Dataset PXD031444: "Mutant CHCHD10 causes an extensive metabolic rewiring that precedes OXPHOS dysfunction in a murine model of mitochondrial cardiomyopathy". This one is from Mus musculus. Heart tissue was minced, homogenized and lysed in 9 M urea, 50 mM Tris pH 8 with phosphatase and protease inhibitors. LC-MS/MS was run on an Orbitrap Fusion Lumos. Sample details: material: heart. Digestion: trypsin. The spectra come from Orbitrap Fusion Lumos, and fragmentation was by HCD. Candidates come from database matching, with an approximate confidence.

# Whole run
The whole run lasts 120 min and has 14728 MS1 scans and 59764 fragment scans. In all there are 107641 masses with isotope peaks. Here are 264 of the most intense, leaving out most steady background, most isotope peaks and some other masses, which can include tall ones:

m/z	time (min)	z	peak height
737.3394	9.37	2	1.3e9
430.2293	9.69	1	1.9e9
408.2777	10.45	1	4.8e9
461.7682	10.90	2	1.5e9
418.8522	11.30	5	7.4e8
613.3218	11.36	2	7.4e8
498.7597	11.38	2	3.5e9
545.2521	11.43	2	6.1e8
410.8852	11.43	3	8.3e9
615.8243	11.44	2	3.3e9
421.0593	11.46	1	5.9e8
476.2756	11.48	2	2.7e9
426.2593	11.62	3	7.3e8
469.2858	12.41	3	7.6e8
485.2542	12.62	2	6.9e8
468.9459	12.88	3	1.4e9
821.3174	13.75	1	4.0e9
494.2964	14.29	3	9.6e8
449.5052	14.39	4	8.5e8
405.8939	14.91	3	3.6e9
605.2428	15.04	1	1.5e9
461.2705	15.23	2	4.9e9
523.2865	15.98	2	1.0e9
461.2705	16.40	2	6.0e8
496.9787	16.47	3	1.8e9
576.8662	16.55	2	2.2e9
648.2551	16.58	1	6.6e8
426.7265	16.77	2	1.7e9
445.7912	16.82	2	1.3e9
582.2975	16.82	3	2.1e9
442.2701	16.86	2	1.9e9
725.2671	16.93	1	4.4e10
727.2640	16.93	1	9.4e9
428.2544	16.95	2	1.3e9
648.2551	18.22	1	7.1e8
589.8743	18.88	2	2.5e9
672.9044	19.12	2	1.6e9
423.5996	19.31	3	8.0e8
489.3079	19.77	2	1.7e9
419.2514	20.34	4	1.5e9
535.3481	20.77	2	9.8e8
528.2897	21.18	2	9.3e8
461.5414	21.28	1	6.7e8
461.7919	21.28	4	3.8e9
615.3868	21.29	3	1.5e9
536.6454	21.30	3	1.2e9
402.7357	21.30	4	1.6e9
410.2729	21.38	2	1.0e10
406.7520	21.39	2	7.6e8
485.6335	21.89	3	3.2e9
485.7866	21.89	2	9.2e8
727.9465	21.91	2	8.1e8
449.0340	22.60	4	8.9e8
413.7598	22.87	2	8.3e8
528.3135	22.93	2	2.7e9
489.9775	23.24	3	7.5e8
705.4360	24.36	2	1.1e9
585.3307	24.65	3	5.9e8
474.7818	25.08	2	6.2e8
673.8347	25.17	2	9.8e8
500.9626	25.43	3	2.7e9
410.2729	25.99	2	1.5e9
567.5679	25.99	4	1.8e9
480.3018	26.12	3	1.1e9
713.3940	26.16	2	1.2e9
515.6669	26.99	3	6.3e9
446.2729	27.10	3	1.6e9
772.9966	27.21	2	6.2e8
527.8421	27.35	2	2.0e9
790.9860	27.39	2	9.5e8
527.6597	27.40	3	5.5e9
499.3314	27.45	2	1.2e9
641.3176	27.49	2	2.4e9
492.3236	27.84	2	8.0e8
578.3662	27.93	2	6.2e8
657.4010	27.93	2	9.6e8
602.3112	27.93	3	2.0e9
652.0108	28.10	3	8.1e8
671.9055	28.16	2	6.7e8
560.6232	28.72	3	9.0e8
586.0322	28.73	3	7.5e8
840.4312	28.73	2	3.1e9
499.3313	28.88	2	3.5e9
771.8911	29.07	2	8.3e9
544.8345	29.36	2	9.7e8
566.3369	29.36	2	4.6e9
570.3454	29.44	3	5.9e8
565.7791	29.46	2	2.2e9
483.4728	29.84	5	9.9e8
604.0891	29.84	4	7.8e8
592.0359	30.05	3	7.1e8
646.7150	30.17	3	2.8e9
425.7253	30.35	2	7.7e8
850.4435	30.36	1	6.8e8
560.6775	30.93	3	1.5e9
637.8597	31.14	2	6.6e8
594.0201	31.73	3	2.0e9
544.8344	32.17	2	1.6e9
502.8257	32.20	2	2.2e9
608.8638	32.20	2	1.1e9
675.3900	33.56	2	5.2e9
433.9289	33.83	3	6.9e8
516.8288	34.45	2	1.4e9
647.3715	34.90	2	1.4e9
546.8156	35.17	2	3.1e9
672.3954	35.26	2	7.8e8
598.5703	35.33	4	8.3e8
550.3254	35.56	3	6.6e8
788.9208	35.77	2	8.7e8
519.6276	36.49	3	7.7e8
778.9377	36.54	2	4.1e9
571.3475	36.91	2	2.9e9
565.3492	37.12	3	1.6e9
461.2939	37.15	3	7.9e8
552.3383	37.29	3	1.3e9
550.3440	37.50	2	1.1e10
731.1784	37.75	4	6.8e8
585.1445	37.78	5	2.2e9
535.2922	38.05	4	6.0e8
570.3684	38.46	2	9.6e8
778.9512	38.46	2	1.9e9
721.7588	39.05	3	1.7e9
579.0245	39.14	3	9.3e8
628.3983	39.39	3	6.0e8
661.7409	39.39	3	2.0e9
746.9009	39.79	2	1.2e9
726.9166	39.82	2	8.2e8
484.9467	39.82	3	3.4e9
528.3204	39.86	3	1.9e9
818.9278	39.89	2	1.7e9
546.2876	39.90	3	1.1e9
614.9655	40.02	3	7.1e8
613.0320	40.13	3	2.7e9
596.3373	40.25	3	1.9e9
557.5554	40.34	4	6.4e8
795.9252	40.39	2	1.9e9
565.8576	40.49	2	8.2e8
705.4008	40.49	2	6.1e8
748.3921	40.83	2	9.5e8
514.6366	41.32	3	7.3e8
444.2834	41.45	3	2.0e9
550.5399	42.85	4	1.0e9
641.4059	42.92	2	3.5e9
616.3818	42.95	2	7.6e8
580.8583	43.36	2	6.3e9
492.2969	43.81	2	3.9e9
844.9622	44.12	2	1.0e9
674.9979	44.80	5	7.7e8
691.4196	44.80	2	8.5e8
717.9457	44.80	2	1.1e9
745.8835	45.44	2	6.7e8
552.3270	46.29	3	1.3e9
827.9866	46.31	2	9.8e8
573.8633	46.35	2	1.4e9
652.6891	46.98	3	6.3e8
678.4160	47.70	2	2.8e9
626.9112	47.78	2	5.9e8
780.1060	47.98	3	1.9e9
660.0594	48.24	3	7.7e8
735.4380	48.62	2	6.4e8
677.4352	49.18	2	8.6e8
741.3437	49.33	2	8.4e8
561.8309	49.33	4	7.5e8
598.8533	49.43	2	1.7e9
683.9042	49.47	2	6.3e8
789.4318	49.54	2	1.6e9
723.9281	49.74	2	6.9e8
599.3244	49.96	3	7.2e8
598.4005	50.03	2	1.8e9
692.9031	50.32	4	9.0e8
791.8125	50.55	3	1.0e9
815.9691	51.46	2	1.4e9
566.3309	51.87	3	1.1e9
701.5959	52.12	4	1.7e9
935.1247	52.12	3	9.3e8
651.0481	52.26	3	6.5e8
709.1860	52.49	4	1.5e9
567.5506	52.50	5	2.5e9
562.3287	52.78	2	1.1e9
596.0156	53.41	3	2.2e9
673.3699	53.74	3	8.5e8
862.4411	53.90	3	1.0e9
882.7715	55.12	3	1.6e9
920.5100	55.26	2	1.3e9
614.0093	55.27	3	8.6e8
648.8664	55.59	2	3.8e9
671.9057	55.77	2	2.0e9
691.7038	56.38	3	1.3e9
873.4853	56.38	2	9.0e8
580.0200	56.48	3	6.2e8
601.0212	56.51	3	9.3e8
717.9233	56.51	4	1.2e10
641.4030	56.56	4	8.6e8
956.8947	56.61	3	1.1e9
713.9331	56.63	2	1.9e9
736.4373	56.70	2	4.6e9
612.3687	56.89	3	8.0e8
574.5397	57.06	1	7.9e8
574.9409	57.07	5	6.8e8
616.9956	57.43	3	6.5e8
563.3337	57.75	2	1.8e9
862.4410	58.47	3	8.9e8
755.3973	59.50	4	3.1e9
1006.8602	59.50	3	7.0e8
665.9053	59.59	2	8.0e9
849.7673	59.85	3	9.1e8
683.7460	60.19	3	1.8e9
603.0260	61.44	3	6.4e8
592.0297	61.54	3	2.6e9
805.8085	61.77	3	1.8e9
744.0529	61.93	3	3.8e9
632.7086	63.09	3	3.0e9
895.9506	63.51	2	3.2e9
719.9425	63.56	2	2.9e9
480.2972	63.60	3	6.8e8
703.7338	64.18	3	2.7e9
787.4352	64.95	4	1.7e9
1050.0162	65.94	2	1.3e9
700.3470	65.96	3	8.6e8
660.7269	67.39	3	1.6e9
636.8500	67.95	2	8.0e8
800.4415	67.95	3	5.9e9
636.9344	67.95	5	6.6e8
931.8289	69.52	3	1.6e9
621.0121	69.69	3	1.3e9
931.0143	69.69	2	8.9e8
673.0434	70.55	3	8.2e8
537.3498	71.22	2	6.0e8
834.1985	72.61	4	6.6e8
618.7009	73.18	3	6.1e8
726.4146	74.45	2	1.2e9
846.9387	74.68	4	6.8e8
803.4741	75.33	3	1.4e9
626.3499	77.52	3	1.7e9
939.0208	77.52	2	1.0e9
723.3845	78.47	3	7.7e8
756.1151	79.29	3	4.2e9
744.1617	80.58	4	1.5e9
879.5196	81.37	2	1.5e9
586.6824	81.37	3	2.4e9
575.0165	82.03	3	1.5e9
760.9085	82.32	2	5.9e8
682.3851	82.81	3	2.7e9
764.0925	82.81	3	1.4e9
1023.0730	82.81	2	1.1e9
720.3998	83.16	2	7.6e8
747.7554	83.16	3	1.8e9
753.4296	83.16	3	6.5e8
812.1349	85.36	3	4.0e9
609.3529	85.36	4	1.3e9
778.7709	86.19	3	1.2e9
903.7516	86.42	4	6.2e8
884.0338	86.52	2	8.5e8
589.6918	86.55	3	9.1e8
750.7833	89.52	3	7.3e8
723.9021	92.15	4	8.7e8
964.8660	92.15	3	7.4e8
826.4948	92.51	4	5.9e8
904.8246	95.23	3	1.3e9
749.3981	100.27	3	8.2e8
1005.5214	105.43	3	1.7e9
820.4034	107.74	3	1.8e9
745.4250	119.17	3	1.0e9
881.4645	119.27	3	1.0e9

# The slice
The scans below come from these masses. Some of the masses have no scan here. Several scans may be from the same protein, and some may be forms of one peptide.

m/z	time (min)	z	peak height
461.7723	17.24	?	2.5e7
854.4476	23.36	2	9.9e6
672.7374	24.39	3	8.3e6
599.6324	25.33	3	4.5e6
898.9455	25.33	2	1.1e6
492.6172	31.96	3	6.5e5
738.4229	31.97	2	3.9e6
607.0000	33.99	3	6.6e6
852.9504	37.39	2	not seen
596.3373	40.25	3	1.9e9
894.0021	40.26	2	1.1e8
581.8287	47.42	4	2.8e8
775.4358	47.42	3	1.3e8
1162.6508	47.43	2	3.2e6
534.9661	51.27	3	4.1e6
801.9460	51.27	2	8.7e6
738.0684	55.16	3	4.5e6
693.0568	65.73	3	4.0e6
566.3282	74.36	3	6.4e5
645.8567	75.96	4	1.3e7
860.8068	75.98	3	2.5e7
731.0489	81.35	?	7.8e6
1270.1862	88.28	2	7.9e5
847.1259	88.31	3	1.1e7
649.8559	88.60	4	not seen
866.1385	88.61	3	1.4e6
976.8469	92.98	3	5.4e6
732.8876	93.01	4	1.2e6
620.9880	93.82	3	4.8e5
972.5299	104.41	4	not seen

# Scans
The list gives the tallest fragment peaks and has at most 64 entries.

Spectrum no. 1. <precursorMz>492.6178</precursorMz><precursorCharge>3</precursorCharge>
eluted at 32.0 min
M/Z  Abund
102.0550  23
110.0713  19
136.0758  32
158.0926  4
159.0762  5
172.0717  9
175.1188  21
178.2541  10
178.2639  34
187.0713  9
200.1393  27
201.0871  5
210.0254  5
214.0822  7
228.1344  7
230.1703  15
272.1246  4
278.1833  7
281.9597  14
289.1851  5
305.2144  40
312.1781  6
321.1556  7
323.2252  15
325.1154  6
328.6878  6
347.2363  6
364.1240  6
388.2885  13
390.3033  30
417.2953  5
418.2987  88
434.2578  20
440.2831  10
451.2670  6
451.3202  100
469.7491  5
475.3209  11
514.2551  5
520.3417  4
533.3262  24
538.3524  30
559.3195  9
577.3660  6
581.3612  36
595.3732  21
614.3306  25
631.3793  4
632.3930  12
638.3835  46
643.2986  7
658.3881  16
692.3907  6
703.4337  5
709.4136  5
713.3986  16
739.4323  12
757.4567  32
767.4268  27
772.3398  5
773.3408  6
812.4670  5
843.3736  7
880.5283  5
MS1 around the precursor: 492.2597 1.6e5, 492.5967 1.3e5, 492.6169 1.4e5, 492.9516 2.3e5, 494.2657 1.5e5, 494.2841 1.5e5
First choice: [TMTpro]-IYGENGSK[TMTpro]
Estimated confidence: secure
Protein: LIM domain only 7 (Lmo7, A0AAQ4VMW3)
Matched peaks:
| m/z | ion |
|---|---|
| 102.0550 | imm(E) |
| 136.0758 | imm(Y) |
| 159.0762 | int. GE-CO |
| 172.0717 | int. NG |
| 187.0713 | int. GE |
| 289.1851 | y3-H2O++ |
| 305.2144 | intact tag |
| 390.3033 | a1 |
| 418.2987 | b1 |
| 451.3202 | y1 |
| 520.3417 | y2-H2O |
| 538.3524 | y2 |
| 577.3660 | y3-H2O |
| 581.3612 | b2 |
| 595.3732 | y3 |
| 638.3835 | b3 |
| 692.3907 | y4-NH3 |
| 709.4136 | y4 |
| 739.4323 | a4 |
| 767.4268 | b4 |
Likely co-fragmented peptide: [TMTpro]-EVVAEEMAHR, charge 3, m/z 492.26; its peaks: y1 175.1188, y2 312.1781, y4 514.2551, b2 533.3262, b3 632.3930, y5 643.2986, b4 703.4337, y6 772.3398, y7 843.3736

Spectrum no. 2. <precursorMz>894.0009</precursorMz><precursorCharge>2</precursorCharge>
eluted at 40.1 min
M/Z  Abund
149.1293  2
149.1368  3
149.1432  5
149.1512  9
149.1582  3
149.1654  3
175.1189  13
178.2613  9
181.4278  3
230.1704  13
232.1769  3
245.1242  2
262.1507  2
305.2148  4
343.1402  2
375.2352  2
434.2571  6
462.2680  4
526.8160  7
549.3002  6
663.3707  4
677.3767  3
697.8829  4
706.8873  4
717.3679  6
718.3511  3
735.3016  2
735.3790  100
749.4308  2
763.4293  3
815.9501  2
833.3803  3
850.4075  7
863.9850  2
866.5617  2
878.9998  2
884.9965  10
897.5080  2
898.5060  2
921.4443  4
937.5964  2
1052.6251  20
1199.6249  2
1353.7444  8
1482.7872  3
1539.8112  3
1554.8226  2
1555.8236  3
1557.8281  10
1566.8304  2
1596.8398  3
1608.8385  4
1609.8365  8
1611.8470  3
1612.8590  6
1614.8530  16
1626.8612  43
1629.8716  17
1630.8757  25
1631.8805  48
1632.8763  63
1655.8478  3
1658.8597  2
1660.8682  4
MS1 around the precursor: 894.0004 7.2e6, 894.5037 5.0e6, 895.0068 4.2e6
First choice: [TMTpro]-EK[TMTpro]ADWSSLSR
Estimated confidence: secure
Protein: Cytochrome c oxidase subunit 4 isoform 1, mitochondrial (Cox4i1, P19783)
Matched peaks:
| m/z | ion |
|---|---|
| 175.1189 | y1 |
| 245.1242 | y2-NH3 |
| 262.1507 | y2 |
| 305.2148 | intact tag |
| 375.2352 | y3 |
| 434.2571 | b1 |
| 462.2680 | y4 |
| 549.3002 | y5 |
| 663.3707 | b6++ |
| 677.3767 | y9++ |
| 697.8829 | b7-H2O++ |
| 706.8873 | b7++ |
| 717.3679 | y6-H2O |
| 718.3511 | y6-NH3 |
| 735.3790 | y6 |
| 763.4293 | b8++ |
| 833.3803 | y7-NH3 |
| 850.4075 | y7 |
| 866.5617 | b2 |
| 884.9965 | prec-H2O++ |
| 921.4443 | y8 |
| 937.5964 | b3 |
| 1052.6251 | b4 |
| 1353.7444 | y9 |

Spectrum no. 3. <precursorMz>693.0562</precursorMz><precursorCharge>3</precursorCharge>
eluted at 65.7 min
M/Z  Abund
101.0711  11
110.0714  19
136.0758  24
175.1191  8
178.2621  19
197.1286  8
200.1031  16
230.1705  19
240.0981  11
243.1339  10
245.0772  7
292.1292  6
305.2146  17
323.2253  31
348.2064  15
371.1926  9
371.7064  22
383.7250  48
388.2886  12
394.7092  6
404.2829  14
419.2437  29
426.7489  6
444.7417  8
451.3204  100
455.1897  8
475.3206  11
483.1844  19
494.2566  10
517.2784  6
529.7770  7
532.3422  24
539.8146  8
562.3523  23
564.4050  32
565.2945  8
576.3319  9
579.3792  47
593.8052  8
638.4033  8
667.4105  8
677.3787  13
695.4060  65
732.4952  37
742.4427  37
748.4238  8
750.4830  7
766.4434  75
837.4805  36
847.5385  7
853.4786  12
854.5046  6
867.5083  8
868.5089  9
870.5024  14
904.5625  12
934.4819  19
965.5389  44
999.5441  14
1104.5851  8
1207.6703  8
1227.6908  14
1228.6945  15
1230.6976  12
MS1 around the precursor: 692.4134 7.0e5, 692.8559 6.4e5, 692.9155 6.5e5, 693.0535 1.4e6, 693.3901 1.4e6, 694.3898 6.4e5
First choice: [TMTpro]-VAGYAAQLEQYQK[TMTpro]
Estimated confidence: secure
Protein: Alpha-soluble NSF attachment protein (Napa, Q9DB05)
Matched peaks:
| m/z | ion |
|---|---|
| 101.0711 | imm(Q) |
| 136.0758 | imm(Y) |
| 200.1031 | int. AQ |
| 243.1339 | int. LE |
| 292.1292 | int. QY |
| 305.2146 | intact tag |
| 371.1926 | int. QLE |
| 404.2829 | b1 |
| 451.3204 | y1 |
| 475.3206 | b2 |
| 532.3422 | b3 |
| 562.3523 | y2-NH3 |
| 579.3792 | y2 |
| 667.4105 | a4 |
| 695.4060 | b4 |
| 742.4427 | y3 |
| 766.4434 | b5 |
| 837.4805 | b6 |
| 853.4786 | y4-NH3 |
| 870.5024 | y4 |
| 965.5389 | b7 |
| 999.5441 | y5 |
| 1207.6703 | b9 |

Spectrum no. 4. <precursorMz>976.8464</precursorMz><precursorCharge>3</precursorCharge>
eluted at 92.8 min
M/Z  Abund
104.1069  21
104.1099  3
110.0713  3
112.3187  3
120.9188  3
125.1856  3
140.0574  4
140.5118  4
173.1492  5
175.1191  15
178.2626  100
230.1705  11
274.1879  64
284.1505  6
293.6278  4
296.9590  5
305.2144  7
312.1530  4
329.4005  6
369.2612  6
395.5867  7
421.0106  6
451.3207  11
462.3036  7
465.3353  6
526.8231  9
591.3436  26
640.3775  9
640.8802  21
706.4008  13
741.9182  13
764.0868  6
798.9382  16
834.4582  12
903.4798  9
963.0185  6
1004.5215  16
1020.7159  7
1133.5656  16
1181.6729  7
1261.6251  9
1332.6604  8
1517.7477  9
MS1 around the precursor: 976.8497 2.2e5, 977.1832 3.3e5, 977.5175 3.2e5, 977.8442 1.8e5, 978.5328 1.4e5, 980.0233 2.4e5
First choice: [TMTpro]-K[TMTpro]WEEVMANAQETGNLVMDVR
Estimated confidence: secure
Protein: LIM domain only 7 (Lmo7, A0AAQ4VMW3)
Matched peaks:
| m/z | ion |
|---|---|
| 175.1191 | y1 |
| 274.1879 | y2 |
| 305.2144 | intact tag |
| 369.2612 | b1++ |
| 462.3036 | b2++ |
| 526.8231 | b3++ |
| 591.3436 | b4++ |
| 640.8802 | b5++ |
| 706.4008 | b6++ |
| 741.9182 | b7++ |
| 798.9382 | b8++ |
| 834.4582 | b9++ |
| 903.4798 | y8 |
| 963.0185 | b11++ |
| 1004.5215 | y9 |
| 1133.5656 | y10 |
| 1181.6729 | b4 |
| 1261.6251 | y11 |
| 1332.6604 | y12 |
| 1517.7477 | y14 |

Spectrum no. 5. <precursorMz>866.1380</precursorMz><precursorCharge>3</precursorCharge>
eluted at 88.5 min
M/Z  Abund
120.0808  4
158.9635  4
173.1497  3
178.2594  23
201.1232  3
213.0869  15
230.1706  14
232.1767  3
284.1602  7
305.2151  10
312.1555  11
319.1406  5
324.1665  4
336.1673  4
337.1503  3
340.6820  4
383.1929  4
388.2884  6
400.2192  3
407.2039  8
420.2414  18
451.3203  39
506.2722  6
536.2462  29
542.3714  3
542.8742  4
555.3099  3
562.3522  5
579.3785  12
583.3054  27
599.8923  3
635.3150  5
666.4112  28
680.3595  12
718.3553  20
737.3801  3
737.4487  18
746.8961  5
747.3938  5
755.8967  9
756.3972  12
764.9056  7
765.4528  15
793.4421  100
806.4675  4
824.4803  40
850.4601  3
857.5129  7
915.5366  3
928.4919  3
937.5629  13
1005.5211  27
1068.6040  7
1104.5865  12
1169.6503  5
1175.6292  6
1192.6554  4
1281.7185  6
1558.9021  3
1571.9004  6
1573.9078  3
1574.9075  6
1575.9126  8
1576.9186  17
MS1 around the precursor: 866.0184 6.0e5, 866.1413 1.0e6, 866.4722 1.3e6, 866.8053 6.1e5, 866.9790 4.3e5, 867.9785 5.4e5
First choice: [TMTpro]-DYPLPDVAH[Oxidation]VTMLSASQK[TMTpro]
Estimated confidence: probable
Other candidates: [TMTpro]-DYPLPDVAHVTM[Oxidation]LSASQK[TMTpro] (outside chance)
Protein: Cytochrome c oxidase subunit 4 isoform 1, mitochondrial (Cox4i1, P19783)
Matched peaks for the leading candidate:
| m/z | ion |
|---|---|
| 201.1232 | int. VT |
| 213.0869 | int. PD |
| 305.2151 | intact tag |
| 312.1555 | int. PDV |
| 324.1665 | int. VAH[Oxidation] |
| 383.1929 | int. PDVA |
| 420.2414 | b1 |
| 451.3203 | y1 |
| 536.2462 | int. PDVAH[Oxidation] |
| 555.3099 | a2 |
| 562.3522 | y2-NH3 |
| 579.3785 | y2 |
| 583.3054 | b2 |
| 635.3150 | int. PDVAH[Oxidation]V |
| 666.4112 | y3 |
| 680.3595 | b3 |
| 737.4487 | y4 |
| 755.8967 | b11-H2O++ |
| 756.3972 | b11-H2O++ M+1 |
| 764.9056 | b11++ |
| 793.4421 | b4 |
| 806.4675 | y5-H2O |
| 824.4803 | y5 |
| 937.5629 | y6 |
| 1005.5211 | b6 |
| 1068.6040 | y7 |
| 1104.5865 | b7 |
| 1169.6503 | y8 |
| 1175.6292 | b8 |

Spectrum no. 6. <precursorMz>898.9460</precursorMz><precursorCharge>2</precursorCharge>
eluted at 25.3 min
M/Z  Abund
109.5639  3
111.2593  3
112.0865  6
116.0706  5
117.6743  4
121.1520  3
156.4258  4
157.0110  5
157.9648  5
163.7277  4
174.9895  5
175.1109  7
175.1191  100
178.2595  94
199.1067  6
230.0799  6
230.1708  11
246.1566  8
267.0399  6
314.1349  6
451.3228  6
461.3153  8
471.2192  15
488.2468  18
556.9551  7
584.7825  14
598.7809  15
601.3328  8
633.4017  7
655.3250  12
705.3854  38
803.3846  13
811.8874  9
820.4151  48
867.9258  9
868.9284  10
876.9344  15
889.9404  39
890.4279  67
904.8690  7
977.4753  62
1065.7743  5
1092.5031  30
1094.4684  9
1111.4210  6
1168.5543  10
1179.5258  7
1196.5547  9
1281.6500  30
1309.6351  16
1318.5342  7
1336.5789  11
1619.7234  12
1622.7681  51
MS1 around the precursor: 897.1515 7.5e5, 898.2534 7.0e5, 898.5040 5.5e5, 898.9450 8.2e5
First choice: [TMTpro]-REDDTSGMLPTDR
Estimated confidence: secure
Protein: LIM domain only 7 (Lmo7, A0AAQ4VMW3)
Matched peaks:
| m/z | ion |
|---|---|
| 112.0865 | imm(R-NH3) |
| 175.1191 | y1 |
| 199.1067 | int. PT |
| 314.1349 | int. PTD |
| 461.3153 | b1 |
| 471.2192 | y4-NH3 |
| 488.2468 | y4 |
| 598.7809 | b8++ |
| 601.3328 | y5 |
| 655.3250 | b9++ |
| 705.3854 | b3 |
| 803.3846 | b4-NH3 |
| 811.8874 | b12++ |
| 820.4151 | b4 |
| 889.9404 | prec-H2O++ |
| 890.4279 | prec-NH3++ |
| 977.4753 | y9 |
| 1092.5031 | y10 |
| 1168.5543 | a8 |
| 1179.5258 | b8-NH3 |
| 1196.5547 | b8 |
| 1281.6500 | a9 |
| 1309.6351 | b9 |
| 1336.5789 | y12 |
| 1622.7681 | b12 |

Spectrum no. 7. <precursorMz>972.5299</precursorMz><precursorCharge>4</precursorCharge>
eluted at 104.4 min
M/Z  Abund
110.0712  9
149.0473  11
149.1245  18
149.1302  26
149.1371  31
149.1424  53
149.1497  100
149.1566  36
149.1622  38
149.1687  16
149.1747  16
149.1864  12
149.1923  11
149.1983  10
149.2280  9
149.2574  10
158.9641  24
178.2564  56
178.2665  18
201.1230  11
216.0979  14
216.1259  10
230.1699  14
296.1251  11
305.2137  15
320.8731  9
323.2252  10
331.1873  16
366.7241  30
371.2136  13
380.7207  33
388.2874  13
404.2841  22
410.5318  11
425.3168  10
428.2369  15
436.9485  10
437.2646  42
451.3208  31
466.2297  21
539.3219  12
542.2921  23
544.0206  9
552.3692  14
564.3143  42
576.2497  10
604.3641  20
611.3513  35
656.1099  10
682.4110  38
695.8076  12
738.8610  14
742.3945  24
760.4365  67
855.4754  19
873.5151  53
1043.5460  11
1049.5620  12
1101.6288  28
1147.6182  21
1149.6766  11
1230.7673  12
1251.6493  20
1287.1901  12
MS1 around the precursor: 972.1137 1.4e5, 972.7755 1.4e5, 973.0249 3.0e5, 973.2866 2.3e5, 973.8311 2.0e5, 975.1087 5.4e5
First choice: [TMTpro]-VC[Carbamidomethyl]PVLIDLTAPDSNDDVK[TMTpro]TEAVAIMC[Carbamidomethyl]K[TMTpro]
Estimated confidence: probable
Protein: Serine/threonine-protein phosphatase 4 regulatory subunit 1 (Ppp4r1, Q8K2V1)
Matched peaks:
| m/z | ion |
|---|---|
| 305.2137 | intact tag |
| 404.2841 | b1 |
| 428.2369 | y4++ |
| 451.3208 | y1 |
| 564.3143 | b2 |
| 611.3513 | y2 |
| 742.3945 | y3 |
| 760.4365 | b4 |
| 855.4754 | y4 |
| 873.5151 | b5 |
| 1101.6288 | b7 |

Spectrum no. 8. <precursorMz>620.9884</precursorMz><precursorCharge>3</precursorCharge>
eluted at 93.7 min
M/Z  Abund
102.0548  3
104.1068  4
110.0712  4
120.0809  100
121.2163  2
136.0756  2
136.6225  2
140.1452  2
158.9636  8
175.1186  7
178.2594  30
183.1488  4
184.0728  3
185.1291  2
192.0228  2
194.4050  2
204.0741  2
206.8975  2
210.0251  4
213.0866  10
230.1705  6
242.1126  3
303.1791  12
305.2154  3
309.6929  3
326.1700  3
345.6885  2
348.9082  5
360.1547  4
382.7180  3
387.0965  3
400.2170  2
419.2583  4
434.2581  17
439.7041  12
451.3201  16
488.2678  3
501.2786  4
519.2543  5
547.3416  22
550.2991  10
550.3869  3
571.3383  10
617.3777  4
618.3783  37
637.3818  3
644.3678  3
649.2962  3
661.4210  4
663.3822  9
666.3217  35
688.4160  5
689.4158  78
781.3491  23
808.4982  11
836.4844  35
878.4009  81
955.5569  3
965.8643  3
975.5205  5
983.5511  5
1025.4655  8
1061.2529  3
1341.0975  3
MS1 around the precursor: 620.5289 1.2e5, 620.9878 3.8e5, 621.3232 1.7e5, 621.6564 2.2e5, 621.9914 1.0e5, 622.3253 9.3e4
First choice: [TMTpro]-EIAAFFPDFSEQR
Estimated confidence: secure
Protein: Nucleoside diphosphate kinase 6 (Nme6, O88425)
Matched peaks:
| m/z | ion |
|---|---|
| 102.0548 | imm(E) |
| 120.0809 | imm(F) |
| 175.1186 | y1 |
| 185.1291 | int. IA |
| 213.0866 | int. PD |
| 303.1791 | y2 |
| 305.2154 | intact tag |
| 360.1547 | int. FPD |
| 434.2581 | b1 |
| 439.7041 | y7++ |
| 519.2543 | y4 |
| 547.3416 | b2 |
| 618.3783 | b3 |
| 649.2962 | y5-NH3 |
| 661.4210 | a4 |
| 666.3217 | y5 |
| 689.4158 | b4 |
| 781.3491 | y6 |
| 836.4844 | b5 |
| 878.4009 | y7 |
| 955.5569 | a6 |
| 983.5511 | b6 |
| 1025.4655 | y8 |

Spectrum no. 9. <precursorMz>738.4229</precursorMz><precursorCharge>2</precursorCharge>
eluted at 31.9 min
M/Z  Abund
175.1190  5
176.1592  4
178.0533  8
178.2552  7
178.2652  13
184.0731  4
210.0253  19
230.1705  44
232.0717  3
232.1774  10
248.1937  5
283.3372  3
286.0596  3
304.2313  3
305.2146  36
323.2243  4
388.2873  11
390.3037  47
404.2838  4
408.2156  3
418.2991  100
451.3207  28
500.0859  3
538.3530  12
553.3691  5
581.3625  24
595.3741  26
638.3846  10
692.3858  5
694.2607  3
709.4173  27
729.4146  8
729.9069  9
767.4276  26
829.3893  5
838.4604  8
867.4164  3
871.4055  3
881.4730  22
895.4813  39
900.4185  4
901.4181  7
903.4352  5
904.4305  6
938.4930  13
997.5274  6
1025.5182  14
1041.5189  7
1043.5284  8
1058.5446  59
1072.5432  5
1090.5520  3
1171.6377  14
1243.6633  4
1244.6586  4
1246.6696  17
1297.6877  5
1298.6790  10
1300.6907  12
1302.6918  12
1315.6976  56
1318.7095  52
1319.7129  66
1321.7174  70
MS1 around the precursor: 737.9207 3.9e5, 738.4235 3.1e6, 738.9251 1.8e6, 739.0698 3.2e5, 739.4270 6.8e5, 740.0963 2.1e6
Same neutral mass as scan 1, at another charge and at about the same time. The peaks in common include that scan's b1, b2, b3, b4, y1, y2, y3 and y4.
First choice: [TMTpro]-IYGENGSK[TMTpro]
Estimated confidence: secure
Protein: LIM domain only 7 (Lmo7, A0AAQ4VMW3)
Matched peaks:
| m/z | ion |
|---|---|
| 305.2146 | intact tag |
| 390.3037 | a1 |
| 418.2991 | b1 |
| 451.3207 | y1 |
| 538.3530 | y2 |
| 553.3691 | a2 |
| 581.3625 | b2 |
| 595.3741 | y3 |
| 638.3846 | b3 |
| 692.3858 | y4-NH3 |
| 709.4173 | y4 |
| 729.4146 | prec-H2O++ |
| 729.9069 | prec-NH3++ |
| 767.4276 | b4 |
| 838.4604 | y5 |
| 881.4730 | b5 |
| 895.4813 | y6 |
| 938.4930 | b6 |
| 997.5274 | a7 |
| 1025.5182 | b7 |
| 1041.5189 | y7-NH3 |
| 1058.5446 | y7 |

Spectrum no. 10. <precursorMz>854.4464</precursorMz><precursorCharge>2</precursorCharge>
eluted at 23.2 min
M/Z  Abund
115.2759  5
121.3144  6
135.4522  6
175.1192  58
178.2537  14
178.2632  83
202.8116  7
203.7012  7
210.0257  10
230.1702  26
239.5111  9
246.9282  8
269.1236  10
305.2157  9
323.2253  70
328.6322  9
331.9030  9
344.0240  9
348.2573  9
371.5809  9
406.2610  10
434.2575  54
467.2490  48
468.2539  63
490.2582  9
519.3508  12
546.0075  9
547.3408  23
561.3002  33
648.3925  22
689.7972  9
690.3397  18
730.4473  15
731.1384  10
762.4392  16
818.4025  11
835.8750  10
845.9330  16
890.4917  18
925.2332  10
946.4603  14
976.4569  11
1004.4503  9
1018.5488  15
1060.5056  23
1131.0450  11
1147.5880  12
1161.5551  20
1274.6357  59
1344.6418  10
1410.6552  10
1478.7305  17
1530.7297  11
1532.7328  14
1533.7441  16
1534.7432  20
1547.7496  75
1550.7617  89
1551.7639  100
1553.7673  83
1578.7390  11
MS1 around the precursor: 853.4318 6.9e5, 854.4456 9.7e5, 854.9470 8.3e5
First choice: [TMTpro]-ELTNQQEASVER
Estimated confidence: secure
Protein: Dynactin subunit 1 (Dctn1, O08788)
Matched peaks:
| m/z | ion |
|---|---|
| 175.1192 | y1 |
| 305.2157 | intact tag |
| 406.2610 | a1 |
| 434.2575 | b1 |
| 490.2582 | y4 |
| 519.3508 | a2 |
| 547.3408 | b2 |
| 561.3002 | y5 |
| 648.3925 | b3 |
| 690.3397 | y6 |
| 762.4392 | b4 |
| 818.4025 | y7 |
| 845.9330 | prec-NH3++ |
| 890.4917 | b5 |
| 946.4603 | y8 |
| 1018.5488 | b6 |
| 1060.5056 | y9 |
| 1147.5880 | b7 |
| 1161.5551 | y10 |
| 1274.6357 | y11 |

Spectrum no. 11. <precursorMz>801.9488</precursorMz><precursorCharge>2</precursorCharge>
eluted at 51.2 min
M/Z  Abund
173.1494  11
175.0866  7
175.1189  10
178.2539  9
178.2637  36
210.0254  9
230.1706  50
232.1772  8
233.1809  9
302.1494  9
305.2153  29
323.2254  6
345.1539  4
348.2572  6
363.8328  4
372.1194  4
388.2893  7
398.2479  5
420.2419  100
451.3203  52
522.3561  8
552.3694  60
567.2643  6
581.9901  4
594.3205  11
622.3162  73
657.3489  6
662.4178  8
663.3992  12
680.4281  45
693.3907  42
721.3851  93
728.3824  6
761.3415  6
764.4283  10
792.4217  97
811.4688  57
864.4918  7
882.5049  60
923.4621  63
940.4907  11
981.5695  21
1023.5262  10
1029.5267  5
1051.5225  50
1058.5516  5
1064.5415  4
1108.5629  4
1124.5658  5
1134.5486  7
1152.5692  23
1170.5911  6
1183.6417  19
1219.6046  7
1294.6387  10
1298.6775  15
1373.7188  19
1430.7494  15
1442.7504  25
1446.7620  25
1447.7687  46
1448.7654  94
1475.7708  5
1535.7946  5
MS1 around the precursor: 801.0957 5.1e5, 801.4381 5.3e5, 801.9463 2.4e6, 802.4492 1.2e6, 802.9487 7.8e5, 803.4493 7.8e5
First choice: [TMTpro]-DW[Oxidation]VAMQTK[TMTpro]
Estimated confidence: probable
Protein: Cytochrome c oxidase subunit 4 isoform 1, mitochondrial (Cox4i1, P19783)
Matched peaks:
| m/z | ion |
|---|---|
| 302.1494 | int. W[Oxidation]V |
| 305.2153 | intact tag |
| 420.2419 | b1 |
| 451.3203 | y1 |
| 552.3694 | y2 |
| 594.3205 | a2 |
| 622.3162 | b2 |
| 662.4178 | y3-H2O |
| 663.3992 | y3-NH3 |
| 680.4281 | y3 |
| 693.3907 | a3 |
| 721.3851 | b3 |
| 764.4283 | a4 |
| 792.4217 | b4 |
| 811.4688 | y4 |
| 864.4918 | y5-H2O |
| 882.5049 | y5 |
| 923.4621 | b5 |
| 981.5695 | y6 |
| 1023.5262 | a6 |
| 1051.5225 | b6 |
| 1134.5486 | b7-H2O |
| 1152.5692 | b7 |
| 1183.6417 | y7 |

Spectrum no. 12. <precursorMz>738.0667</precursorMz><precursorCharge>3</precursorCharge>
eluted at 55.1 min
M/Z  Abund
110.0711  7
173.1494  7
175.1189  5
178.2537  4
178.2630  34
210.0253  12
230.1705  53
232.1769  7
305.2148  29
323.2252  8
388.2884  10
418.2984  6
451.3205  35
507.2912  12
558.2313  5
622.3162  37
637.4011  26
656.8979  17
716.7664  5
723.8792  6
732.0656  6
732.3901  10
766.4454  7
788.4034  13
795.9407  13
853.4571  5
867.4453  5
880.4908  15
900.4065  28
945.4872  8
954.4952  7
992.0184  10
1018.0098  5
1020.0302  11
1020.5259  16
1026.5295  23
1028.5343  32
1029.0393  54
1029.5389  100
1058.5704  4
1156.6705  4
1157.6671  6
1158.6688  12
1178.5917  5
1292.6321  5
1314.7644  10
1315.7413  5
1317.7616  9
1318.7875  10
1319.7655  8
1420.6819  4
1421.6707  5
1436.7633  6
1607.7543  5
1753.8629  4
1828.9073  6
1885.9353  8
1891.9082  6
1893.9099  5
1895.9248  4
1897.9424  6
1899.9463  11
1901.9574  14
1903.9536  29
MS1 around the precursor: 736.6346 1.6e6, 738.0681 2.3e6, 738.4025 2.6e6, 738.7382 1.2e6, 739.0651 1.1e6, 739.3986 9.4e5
First choice: [TMTpro]-W[Oxidation]DYDK[TMTpro]NEWK[TMTpro]
Estimated confidence: probable
Protein: Cytochrome c oxidase subunit 4 isoform 1, mitochondrial (Cox4i1, P19783)
Matched peaks:
| m/z | ion |
|---|---|
| 305.2148 | intact tag |
| 451.3205 | y1 |
| 507.2912 | b1 |
| 622.3162 | b2 |
| 637.4011 | y2 |
| 656.8979 | y5++ |
| 723.8792 | b6++ |
| 732.0656 | prec-H2O+++ |
| 732.3901 | prec-NH3+++ |
| 766.4454 | y3 |
| 788.4034 | b7++ |
| 795.9407 | y7++ |
| 853.4571 | y8++ |
| 880.4908 | y4 |
| 900.4065 | b4 |

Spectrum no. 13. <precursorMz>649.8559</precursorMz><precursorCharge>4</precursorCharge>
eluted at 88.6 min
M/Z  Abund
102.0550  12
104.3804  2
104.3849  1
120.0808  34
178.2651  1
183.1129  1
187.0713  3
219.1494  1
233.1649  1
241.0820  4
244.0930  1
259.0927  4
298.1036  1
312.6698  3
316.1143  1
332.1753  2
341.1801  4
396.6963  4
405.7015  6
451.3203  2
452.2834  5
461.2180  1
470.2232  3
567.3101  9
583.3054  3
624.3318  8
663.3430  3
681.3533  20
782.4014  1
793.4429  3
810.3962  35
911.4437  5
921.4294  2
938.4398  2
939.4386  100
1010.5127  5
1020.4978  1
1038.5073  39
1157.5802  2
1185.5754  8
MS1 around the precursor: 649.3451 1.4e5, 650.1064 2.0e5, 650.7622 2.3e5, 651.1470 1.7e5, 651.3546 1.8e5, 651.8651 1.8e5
Same neutral mass as scan 5, at another charge and at about the same time. A modification may sit on another residue here, which would move the fragments between the two sites. Shared peaks include scan 5's b2, b4 and y1.
First choice: [TMTpro]-DYPLPDVAHVTM[Oxidation]LSASQK[TMTpro]
Estimated confidence: uncertain
Protein: Cytochrome c oxidase subunit 4 isoform 1, mitochondrial (Cox4i1, P19783), if the peptide is right
Matched peaks:
| m/z | ion |
|---|---|
| 451.3203 | y1 |
| 583.3054 | b2 |
| 793.4429 | b4 |

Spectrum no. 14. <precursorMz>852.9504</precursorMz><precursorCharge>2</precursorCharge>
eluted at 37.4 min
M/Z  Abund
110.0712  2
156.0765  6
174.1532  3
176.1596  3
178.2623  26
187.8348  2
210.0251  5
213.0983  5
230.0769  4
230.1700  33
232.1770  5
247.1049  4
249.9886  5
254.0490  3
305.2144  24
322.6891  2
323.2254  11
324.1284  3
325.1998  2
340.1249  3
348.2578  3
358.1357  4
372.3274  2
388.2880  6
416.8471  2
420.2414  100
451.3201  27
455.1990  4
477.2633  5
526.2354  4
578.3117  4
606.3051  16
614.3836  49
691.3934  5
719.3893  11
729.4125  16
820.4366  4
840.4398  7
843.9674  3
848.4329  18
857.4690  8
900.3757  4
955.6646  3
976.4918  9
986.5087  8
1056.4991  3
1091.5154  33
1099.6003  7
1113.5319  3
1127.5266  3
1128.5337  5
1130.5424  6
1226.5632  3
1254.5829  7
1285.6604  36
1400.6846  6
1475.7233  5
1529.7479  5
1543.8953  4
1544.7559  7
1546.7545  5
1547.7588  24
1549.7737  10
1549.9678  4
First choice: [TMTpro]-N[Deamidated]GELEQDYK[TMTpro]
Estimated confidence: secure
Protein: Ig gamma-3 chain C region (P03987)
Matched peaks:
| m/z | ion |
|---|---|
| 305.2144 | intact tag |
| 420.2414 | b1 |
| 451.3201 | y1 |
| 477.2633 | b2 |
| 578.3117 | a3 |
| 606.3051 | b3 |
| 614.3836 | y2 |
| 691.3934 | a4 |
| 719.3893 | b4 |
| 729.4125 | y3 |
| 820.4366 | a5 |
| 840.4398 | y4-NH3 |
| 848.4329 | b5 |
| 857.4690 | y4 |
| 976.4918 | b6 |
| 986.5087 | y5 |
| 1091.5154 | b7 |
| 1099.6003 | y6 |
| 1254.5829 | b8 |
| 1285.6604 | y8 |

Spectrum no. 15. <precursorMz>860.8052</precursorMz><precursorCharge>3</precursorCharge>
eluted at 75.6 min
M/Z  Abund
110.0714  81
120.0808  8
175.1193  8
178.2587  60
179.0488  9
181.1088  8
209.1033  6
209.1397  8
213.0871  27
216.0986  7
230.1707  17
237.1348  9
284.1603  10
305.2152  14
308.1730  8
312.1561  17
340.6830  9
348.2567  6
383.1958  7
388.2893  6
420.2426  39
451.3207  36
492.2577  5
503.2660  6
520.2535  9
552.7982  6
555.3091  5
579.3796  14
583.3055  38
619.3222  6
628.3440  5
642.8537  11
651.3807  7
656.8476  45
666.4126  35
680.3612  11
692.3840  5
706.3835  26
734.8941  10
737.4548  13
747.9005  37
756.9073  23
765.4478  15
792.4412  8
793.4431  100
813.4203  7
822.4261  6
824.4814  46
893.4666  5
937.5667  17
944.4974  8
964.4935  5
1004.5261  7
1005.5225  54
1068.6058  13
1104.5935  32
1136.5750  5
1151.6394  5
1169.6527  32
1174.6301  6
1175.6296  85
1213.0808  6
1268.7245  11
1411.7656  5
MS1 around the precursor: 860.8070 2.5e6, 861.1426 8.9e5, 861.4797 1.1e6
Against scan 5, this peptide measures about 16.00 Da lighter. The peaks in common include scan 5's y1, y2, y3, y4, y5, y6, y7 and y8. Shifted by that mass, divided by the ion's charge: scan 5's b11++ to 756.9073.
First choice: [TMTpro]-DYPLPDVAHVTMLSASQK[TMTpro]
Estimated confidence: secure
Protein: Cytochrome c oxidase subunit 4 isoform 1, mitochondrial (Cox4i1, P19783)
Matched peaks:
| m/z | ion |
|---|---|
| 110.0714 | imm(H) |
| 181.1088 | int. AH-CO |
| 209.1033 | int. AH |
| 209.1397 | int. HV-CO |
| 213.0871 | int. PD |
| 216.0986 | int. SQ |
| 237.1348 | int. HV |
| 305.2152 | intact tag |
| 308.1730 | int. VAH |
| 312.1561 | int. PDV |
| 383.1958 | int. PDVA |
| 420.2426 | b1 |
| 451.3207 | y1 |
| 520.2535 | int. PDVAH |
| 555.3091 | a2 |
| 579.3796 | y2 |
| 583.3055 | b2 |
| 619.3222 | int. PDVAHV |
| 656.8476 | b9++ |
| 666.4126 | y3 |
| 680.3612 | b3 |
| 706.3835 | b10++ |
| 737.4548 | y4 |
| 747.9005 | b11-H2O++ |
| 756.9073 | b11++ |
| 765.4478 | a4 |
| 793.4431 | b4 |
| 813.4203 | b12-H2O++ |
| 822.4261 | b12++ |
| 824.4814 | y5 |
| 937.5667 | y6 |
| 1005.5225 | b6 |
| 1068.6058 | y7 |
| 1104.5935 | b7 |
| 1151.6394 | y8-H2O |
| 1169.6527 | y8 |
| 1175.6296 | b8 |
| 1268.7245 | y9 |
| 1411.7656 | b10 |

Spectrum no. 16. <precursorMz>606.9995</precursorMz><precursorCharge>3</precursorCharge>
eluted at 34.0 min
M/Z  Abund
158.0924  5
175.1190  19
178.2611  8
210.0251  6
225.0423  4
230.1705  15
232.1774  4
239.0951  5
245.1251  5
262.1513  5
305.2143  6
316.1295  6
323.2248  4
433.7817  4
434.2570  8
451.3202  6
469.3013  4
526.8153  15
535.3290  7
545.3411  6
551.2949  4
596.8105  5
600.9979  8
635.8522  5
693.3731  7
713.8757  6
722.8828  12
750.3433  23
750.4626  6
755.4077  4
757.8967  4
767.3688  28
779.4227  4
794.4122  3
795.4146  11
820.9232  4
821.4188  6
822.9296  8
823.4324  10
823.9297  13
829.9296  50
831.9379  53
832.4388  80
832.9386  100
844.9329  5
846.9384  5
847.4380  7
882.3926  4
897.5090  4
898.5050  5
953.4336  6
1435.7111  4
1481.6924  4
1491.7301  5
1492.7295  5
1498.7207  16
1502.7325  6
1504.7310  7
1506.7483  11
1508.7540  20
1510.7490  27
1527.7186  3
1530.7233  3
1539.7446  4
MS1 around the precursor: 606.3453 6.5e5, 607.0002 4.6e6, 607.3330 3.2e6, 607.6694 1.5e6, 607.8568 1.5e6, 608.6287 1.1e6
Against scan 2, the neutral mass is about 31.99 Da heavier. The peaks in common include scan 2's b1, y1 and y2. Moved by the same mass, divided by the ion's charge: that scan's b7++ to 722.8828, b8++ to 779.4227, y6 to 767.3688, y7 to 882.3926, y8 to 953.4336.
First choice: [TMTpro]-EK[TMTpro]ADW[Dioxidation]SSLSR
Estimated confidence: probable
Protein: Cytochrome c oxidase subunit 4 isoform 1, mitochondrial (Cox4i1, P19783)
Matched peaks:
| m/z | ion |
|---|---|
| 158.0924 | y1-NH3 |
| 175.1190 | y1 |
| 245.1251 | y2-NH3 |
| 262.1513 | y2 |
| 305.2143 | intact tag |
| 433.7817 | b2++ |
| 434.2570 | b1 |
| 469.3013 | b3++ |
| 526.8153 | b4++ |
| 600.9979 | prec-H2O+++ |
| 635.8522 | b5++ |
| 693.3731 | y9++ |
| 713.8757 | b7-H2O++ |
| 722.8828 | b7++ |
| 750.3433 | y6-NH3 |
| 767.3688 | y6 |
| 779.4227 | b8++ |
| 882.3926 | y7 |
| 953.4336 | y8 |

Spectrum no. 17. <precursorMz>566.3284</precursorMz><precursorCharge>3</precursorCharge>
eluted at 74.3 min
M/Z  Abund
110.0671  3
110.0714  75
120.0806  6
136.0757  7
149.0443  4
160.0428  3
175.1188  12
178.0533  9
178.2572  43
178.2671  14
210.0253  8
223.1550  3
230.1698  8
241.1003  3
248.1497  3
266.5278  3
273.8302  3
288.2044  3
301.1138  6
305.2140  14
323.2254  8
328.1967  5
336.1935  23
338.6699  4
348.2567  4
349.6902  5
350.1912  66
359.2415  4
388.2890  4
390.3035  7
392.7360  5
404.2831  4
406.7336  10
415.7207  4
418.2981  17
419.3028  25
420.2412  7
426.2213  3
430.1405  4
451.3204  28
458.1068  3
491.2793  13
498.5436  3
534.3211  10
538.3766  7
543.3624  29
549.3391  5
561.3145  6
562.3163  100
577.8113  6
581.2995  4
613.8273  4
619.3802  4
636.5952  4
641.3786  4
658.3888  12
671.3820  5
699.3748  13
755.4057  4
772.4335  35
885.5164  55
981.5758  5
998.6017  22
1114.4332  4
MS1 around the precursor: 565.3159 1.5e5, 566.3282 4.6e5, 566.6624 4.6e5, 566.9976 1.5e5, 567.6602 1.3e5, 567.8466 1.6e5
First choice: [TMTpro]-DAAHLLNDALAIR
Estimated confidence: secure
Protein: Kinesin light chain 2 (Klc2, O88448)
Matched peaks:
| m/z | ion |
|---|---|
| 110.0714 | imm(H) |
| 175.1188 | y1 |
| 288.2044 | y2 |
| 301.1138 | int. NDA |
| 305.2140 | intact tag |
| 350.1912 | b4++ |
| 359.2415 | y3 |
| 406.7336 | b5++ |
| 420.2412 | b1 |
| 491.2793 | b2 |
| 534.3211 | a3 |
| 543.3624 | y5 |
| 562.3163 | b3 |
| 577.8113 | b8++ |
| 658.3888 | y6 |
| 671.3820 | a4 |
| 699.3748 | b4 |
| 755.4057 | y7-NH3 |
| 772.4335 | y7 |
| 885.5164 | y8 |
| 981.5758 | y9-NH3 |
| 998.6017 | y9 |

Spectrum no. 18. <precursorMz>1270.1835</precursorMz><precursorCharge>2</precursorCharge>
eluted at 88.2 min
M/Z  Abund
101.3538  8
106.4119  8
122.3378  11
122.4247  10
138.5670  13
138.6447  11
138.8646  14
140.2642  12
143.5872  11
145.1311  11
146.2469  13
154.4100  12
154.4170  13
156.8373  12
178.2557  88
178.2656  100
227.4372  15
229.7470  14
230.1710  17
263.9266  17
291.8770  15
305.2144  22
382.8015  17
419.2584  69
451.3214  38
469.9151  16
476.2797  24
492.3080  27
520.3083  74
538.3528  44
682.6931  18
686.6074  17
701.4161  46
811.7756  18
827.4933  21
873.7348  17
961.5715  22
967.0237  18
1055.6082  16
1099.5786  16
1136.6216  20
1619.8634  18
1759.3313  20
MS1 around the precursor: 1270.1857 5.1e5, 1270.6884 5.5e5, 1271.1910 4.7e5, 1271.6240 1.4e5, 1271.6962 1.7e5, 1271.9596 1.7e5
First choice: [TMTpro]-NTPPILDSDGTYFLYSK[TMTpro]
Estimated confidence: secure
Protein: Ig gamma-3 chain C region (P03987)
Matched peaks:
| m/z | ion |
|---|---|
| 305.2144 | intact tag |
| 419.2584 | b1 |
| 451.3214 | y1 |
| 492.3080 | a2 |
| 520.3083 | b2 |
| 538.3528 | y2 |
| 701.4161 | y3 |
| 827.4933 | b5 |
| 961.5715 | y5 |
| 1055.6082 | b7 |

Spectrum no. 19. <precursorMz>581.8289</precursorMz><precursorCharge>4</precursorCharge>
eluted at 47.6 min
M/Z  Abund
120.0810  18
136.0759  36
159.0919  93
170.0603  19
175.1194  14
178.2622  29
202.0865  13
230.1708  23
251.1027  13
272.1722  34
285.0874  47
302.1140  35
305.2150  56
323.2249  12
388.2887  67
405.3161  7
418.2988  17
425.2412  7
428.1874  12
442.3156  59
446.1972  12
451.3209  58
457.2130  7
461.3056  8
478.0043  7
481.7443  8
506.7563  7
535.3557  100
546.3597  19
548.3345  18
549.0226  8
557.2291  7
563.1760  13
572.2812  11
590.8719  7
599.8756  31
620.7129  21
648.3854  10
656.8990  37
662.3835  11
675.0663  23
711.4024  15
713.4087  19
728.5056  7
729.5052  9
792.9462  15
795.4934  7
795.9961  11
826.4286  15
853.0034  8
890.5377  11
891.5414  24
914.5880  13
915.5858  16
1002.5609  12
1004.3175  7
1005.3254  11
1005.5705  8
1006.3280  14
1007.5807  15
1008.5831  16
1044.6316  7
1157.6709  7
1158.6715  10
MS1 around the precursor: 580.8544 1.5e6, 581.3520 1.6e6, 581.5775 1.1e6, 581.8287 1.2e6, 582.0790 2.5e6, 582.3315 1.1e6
First choice: WDYDK[TMTpro]NEWK[TMTpro]K[TMTpro]
Estimated confidence: secure
Protein: Cytochrome c oxidase subunit 4 isoform 1, mitochondrial (Cox4i1, P19783)
Matched peaks:
| m/z | ion |
|---|---|
| 136.0759 | imm(Y) |
| 159.0919 | imm(W) |
| 302.1140 | b2 |
| 305.2150 | intact tag |
| 442.3156 | y2++ |
| 451.3209 | y1 |
| 506.7563 | b5++ |
| 535.3557 | y3++ |
| 548.3345 | int. DK[TMTpro] |
| 590.8719 | y4-H2O++ |
| 599.8756 | y4++ |
| 620.7129 | y7+++ |
| 648.3854 | y5-NH3++ |
| 656.8990 | y5++ |
| 662.3835 | int. DK[TMTpro]N |
| 675.0663 | y8+++ |
| 711.4024 | int. YDK[TMTpro] |
| 713.4087 | y9+++ |
| 826.4286 | int. DYDK[TMTpro] |

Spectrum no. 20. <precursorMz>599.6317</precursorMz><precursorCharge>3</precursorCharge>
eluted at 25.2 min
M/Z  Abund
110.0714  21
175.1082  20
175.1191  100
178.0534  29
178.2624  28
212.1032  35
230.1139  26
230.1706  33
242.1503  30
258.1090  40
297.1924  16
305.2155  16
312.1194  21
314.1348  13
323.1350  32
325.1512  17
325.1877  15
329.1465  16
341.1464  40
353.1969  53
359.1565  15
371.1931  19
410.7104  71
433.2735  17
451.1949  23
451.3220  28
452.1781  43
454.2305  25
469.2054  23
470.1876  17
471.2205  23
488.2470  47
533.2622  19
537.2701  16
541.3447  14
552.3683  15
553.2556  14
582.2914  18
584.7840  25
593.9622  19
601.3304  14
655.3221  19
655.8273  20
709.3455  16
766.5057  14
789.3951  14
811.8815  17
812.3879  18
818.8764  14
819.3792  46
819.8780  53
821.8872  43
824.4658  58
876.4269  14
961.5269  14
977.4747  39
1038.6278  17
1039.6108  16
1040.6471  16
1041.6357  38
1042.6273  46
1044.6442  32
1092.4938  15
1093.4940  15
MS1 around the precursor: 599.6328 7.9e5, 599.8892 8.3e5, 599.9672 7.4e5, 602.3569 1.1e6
The same neutral mass as scan 6, in a different charge state and at about the same time. The peaks in common include that scan's b9++, b12++, y1, y4, y5, y9 and y10.
First choice: [TMTpro]-REDDTSGMLPTDR
Estimated confidence: secure
Protein: LIM domain only 7 (Lmo7, A0AAQ4VMW3)
Matched peaks:
| m/z | ion |
|---|---|
| 175.1191 | y1 |
| 305.2155 | intact tag |
| 314.1348 | int. PTD |
| 353.1969 | b3++ |
| 410.7104 | b4++ |
| 471.2205 | y4-NH3 |
| 488.2470 | y4 |
| 533.2622 | b7++ |
| 593.9622 | prec-NH3+++ |
| 601.3304 | y5 |
| 655.3221 | b9++ |
| 655.8273 | b9++ M+1 |
| 789.3951 | y7 |
| 811.8815 | b12++ |
| 812.3879 | b12++ M+1 |
| 876.4269 | y8 |
| 977.4747 | y9 |
| 1092.4938 | y10 |
| 1093.4940 | y10 M+1 |

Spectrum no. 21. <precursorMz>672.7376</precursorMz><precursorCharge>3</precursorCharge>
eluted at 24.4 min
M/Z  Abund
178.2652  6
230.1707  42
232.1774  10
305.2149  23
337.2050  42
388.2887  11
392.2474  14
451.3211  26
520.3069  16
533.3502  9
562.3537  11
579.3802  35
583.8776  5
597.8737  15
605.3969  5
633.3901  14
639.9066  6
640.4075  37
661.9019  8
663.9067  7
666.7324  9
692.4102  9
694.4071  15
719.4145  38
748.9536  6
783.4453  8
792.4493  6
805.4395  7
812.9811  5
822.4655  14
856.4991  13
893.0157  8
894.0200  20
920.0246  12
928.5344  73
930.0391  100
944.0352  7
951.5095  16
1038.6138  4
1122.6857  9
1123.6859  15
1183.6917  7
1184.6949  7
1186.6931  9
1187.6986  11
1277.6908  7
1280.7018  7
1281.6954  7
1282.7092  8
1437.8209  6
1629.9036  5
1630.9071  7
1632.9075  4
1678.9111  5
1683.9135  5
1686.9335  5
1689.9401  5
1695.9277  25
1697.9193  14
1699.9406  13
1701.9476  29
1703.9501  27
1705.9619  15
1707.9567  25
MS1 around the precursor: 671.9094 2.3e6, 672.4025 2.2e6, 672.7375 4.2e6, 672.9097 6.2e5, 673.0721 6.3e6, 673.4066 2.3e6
First choice: [TMTpro]-SQLK[TMTpro]EQDQK[TMTpro]
Estimated confidence: secure
Protein: LIM domain only 7 (Lmo7, A0AAQ4VMW3)
Matched peaks:
| m/z | ion |
|---|---|
| 305.2149 | intact tag |
| 392.2474 | b1 |
| 451.3211 | y1 |
| 520.3069 | b2 |
| 533.3502 | b4++ |
| 562.3537 | y2-NH3 |
| 579.3802 | y2 |
| 597.8737 | b5++ |
| 605.3969 | a3 |
| 633.3901 | b3 |
| 661.9019 | b6++ |
| 666.7324 | prec-H2O+++ |
| 692.4102 | y6++ |
| 694.4071 | y3 |
| 719.4145 | b7++ |
| 748.9536 | y7++ |
| 783.4453 | b8++ |
| 805.4395 | y4-NH3 |
| 812.9811 | y8++ |
| 822.4655 | y4 |
| 951.5095 | y5 |
| 1437.8209 | b7 |

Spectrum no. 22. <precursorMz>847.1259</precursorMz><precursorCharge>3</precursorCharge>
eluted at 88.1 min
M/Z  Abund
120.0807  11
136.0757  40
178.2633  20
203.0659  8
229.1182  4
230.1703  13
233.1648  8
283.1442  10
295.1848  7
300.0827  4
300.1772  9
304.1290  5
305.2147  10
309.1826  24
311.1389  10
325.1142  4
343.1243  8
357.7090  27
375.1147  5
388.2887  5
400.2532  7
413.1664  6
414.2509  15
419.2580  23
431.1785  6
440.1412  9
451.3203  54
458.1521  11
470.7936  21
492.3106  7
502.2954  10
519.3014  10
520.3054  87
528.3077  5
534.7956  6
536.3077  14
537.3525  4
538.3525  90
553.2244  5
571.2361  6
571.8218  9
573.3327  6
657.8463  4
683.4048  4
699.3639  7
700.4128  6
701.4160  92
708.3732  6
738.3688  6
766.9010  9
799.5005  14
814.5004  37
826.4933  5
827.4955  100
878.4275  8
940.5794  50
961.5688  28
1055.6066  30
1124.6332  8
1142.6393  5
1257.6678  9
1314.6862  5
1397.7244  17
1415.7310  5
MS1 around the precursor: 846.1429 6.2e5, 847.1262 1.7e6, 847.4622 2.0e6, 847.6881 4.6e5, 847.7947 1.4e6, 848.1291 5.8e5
Same neutral mass as scan 18, in a different charge state and at about the same time. Shared peaks include scan 18's b1, b2, b5, b7, y1, y2, y3 and y5.
First choice: [TMTpro]-NTPPILDSDGTYFLYSK[TMTpro]
Estimated confidence: secure
Protein: Ig gamma-3 chain C region (P03987)
Matched peaks:
| m/z | ion |
|---|---|
| 120.0807 | imm(F) |
| 136.0757 | imm(Y) |
| 203.0659 | int. DS |
| 229.1182 | int. LD |
| 283.1442 | int. YF-CO |
| 305.2147 | intact tag |
| 311.1389 | int. YF |
| 375.1147 | int. DSDG |
| 419.2580 | b1 |
| 431.1785 | int. LDSD |
| 451.3203 | y1 |
| 492.3106 | a2 |
| 502.2954 | b2-H2O |
| 520.3054 | b2 |
| 536.3077 | int. PPILD |
| 538.3525 | y2 |
| 683.4048 | y3-H2O |
| 699.3639 | y9++ |
| 701.4160 | y3 |
| 799.5005 | a5 |
| 814.5004 | y4 |
| 827.4955 | b5 |
| 940.5794 | b6 |
| 961.5688 | y5 |
| 1055.6066 | b7 |
| 1124.6332 | y6 |
| 1142.6393 | b8 |
| 1257.6678 | b9 |
| 1314.6862 | b10 |
| 1397.7244 | y9 |
| 1415.7310 | b11 |

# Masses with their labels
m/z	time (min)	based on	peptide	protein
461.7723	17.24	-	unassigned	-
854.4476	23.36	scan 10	[TMTpro]-ELTNQQEASVER	Dctn1
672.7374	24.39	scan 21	[TMTpro]-SQLK[TMTpro]EQDQK[TMTpro]	Lmo7
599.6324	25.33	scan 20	[TMTpro]-REDDTSGMLPTDR	Lmo7
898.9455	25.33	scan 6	[TMTpro]-REDDTSGMLPTDR	Lmo7
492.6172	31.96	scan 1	[TMTpro]-IYGENGSK[TMTpro]	Lmo7
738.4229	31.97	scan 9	[TMTpro]-IYGENGSK[TMTpro]	Lmo7
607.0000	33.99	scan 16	[TMTpro]-EK[TMTpro]ADW[Dioxidation]SSLSR	Cox4i1
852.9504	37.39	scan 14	[TMTpro]-N[Deamidated]GELEQDYK[TMTpro]	Ig gamma-3 chain C region (P03987)
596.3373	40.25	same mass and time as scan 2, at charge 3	[TMTpro]-EK[TMTpro]ADWSSLSR	Cox4i1
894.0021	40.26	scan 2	[TMTpro]-EK[TMTpro]ADWSSLSR	Cox4i1
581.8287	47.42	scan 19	WDYDK[TMTpro]NEWK[TMTpro]K[TMTpro]	Cox4i1
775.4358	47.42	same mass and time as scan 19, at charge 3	WDYDK[TMTpro]NEWK[TMTpro]K[TMTpro]	Cox4i1
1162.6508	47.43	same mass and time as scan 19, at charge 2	WDYDK[TMTpro]NEWK[TMTpro]K[TMTpro]	Cox4i1
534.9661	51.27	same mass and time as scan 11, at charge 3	[TMTpro]-DW[Oxidation]VAMQTK[TMTpro]	Cox4i1
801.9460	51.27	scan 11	[TMTpro]-DW[Oxidation]VAMQTK[TMTpro]	Cox4i1
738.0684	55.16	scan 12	[TMTpro]-W[Oxidation]DYDK[TMTpro]NEWK[TMTpro]	Cox4i1
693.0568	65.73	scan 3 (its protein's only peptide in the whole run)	[TMTpro]-VAGYAAQLEQYQK[TMTpro]	Napa (rests on one peptide)
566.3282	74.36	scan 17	[TMTpro]-DAAHLLNDALAIR	Klc2
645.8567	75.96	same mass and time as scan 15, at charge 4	[TMTpro]-DYPLPDVAHVTMLSASQK[TMTpro]	Cox4i1
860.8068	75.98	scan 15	[TMTpro]-DYPLPDVAHVTMLSASQK[TMTpro]	Cox4i1
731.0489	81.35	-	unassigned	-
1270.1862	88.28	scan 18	[TMTpro]-NTPPILDSDGTYFLYSK[TMTpro]	Ig gamma-3 chain C region (P03987)
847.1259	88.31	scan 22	[TMTpro]-NTPPILDSDGTYFLYSK[TMTpro]	Ig gamma-3 chain C region (P03987)
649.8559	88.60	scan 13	[TMTpro]-DYPLPDVAHVTM[Oxidation]LSASQK[TMTpro] (uncertain)	Cox4i1, if the peptide is right
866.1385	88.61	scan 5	[TMTpro]-DYPLPDVAH[Oxidation]VTMLSASQK[TMTpro] (site uncertain)	Cox4i1
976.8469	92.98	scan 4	[TMTpro]-K[TMTpro]WEEVMANAQETGNLVMDVR	Lmo7
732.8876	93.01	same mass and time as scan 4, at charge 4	[TMTpro]-K[TMTpro]WEEVMANAQETGNLVMDVR	Lmo7
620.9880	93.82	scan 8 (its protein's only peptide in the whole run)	[TMTpro]-EIAAFFPDFSEQR	Nme6 (rests on one peptide)
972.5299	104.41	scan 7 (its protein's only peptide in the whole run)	[TMTpro]-VC[Carbamidomethyl]PVLIDLTAPDSNDDVK[TMTpro]TEAVAIMC[Carbamidomethyl]K[TMTpro]	Ppp4r1 (rests on one peptide)

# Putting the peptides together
- Scans 1, 4, 6, 9, 20 and 21: 4 peptides of LIM domain only 7 (Lmo7, A0AAQ4VMW3). These scans cover residues 644-651, 677-685, 1097-1116 and 1443-1455 of its 1713 residues.
- Scans 2, 5, 11, 12, 15, 16 and 19: 5 peptides of Cytochrome c oxidase subunit 4 isoform 1, mitochondrial (Cox4i1, P19783). These scans cover residues 43-60, 66-75, 136-143 and 160-169 of its 169 residues. Scan 13 may belong here too.
- Scans 14, 18 and 22: 2 peptides of Ig gamma-3 chain C region (P03987). These scans cover residues 266-291 of its 398 residues.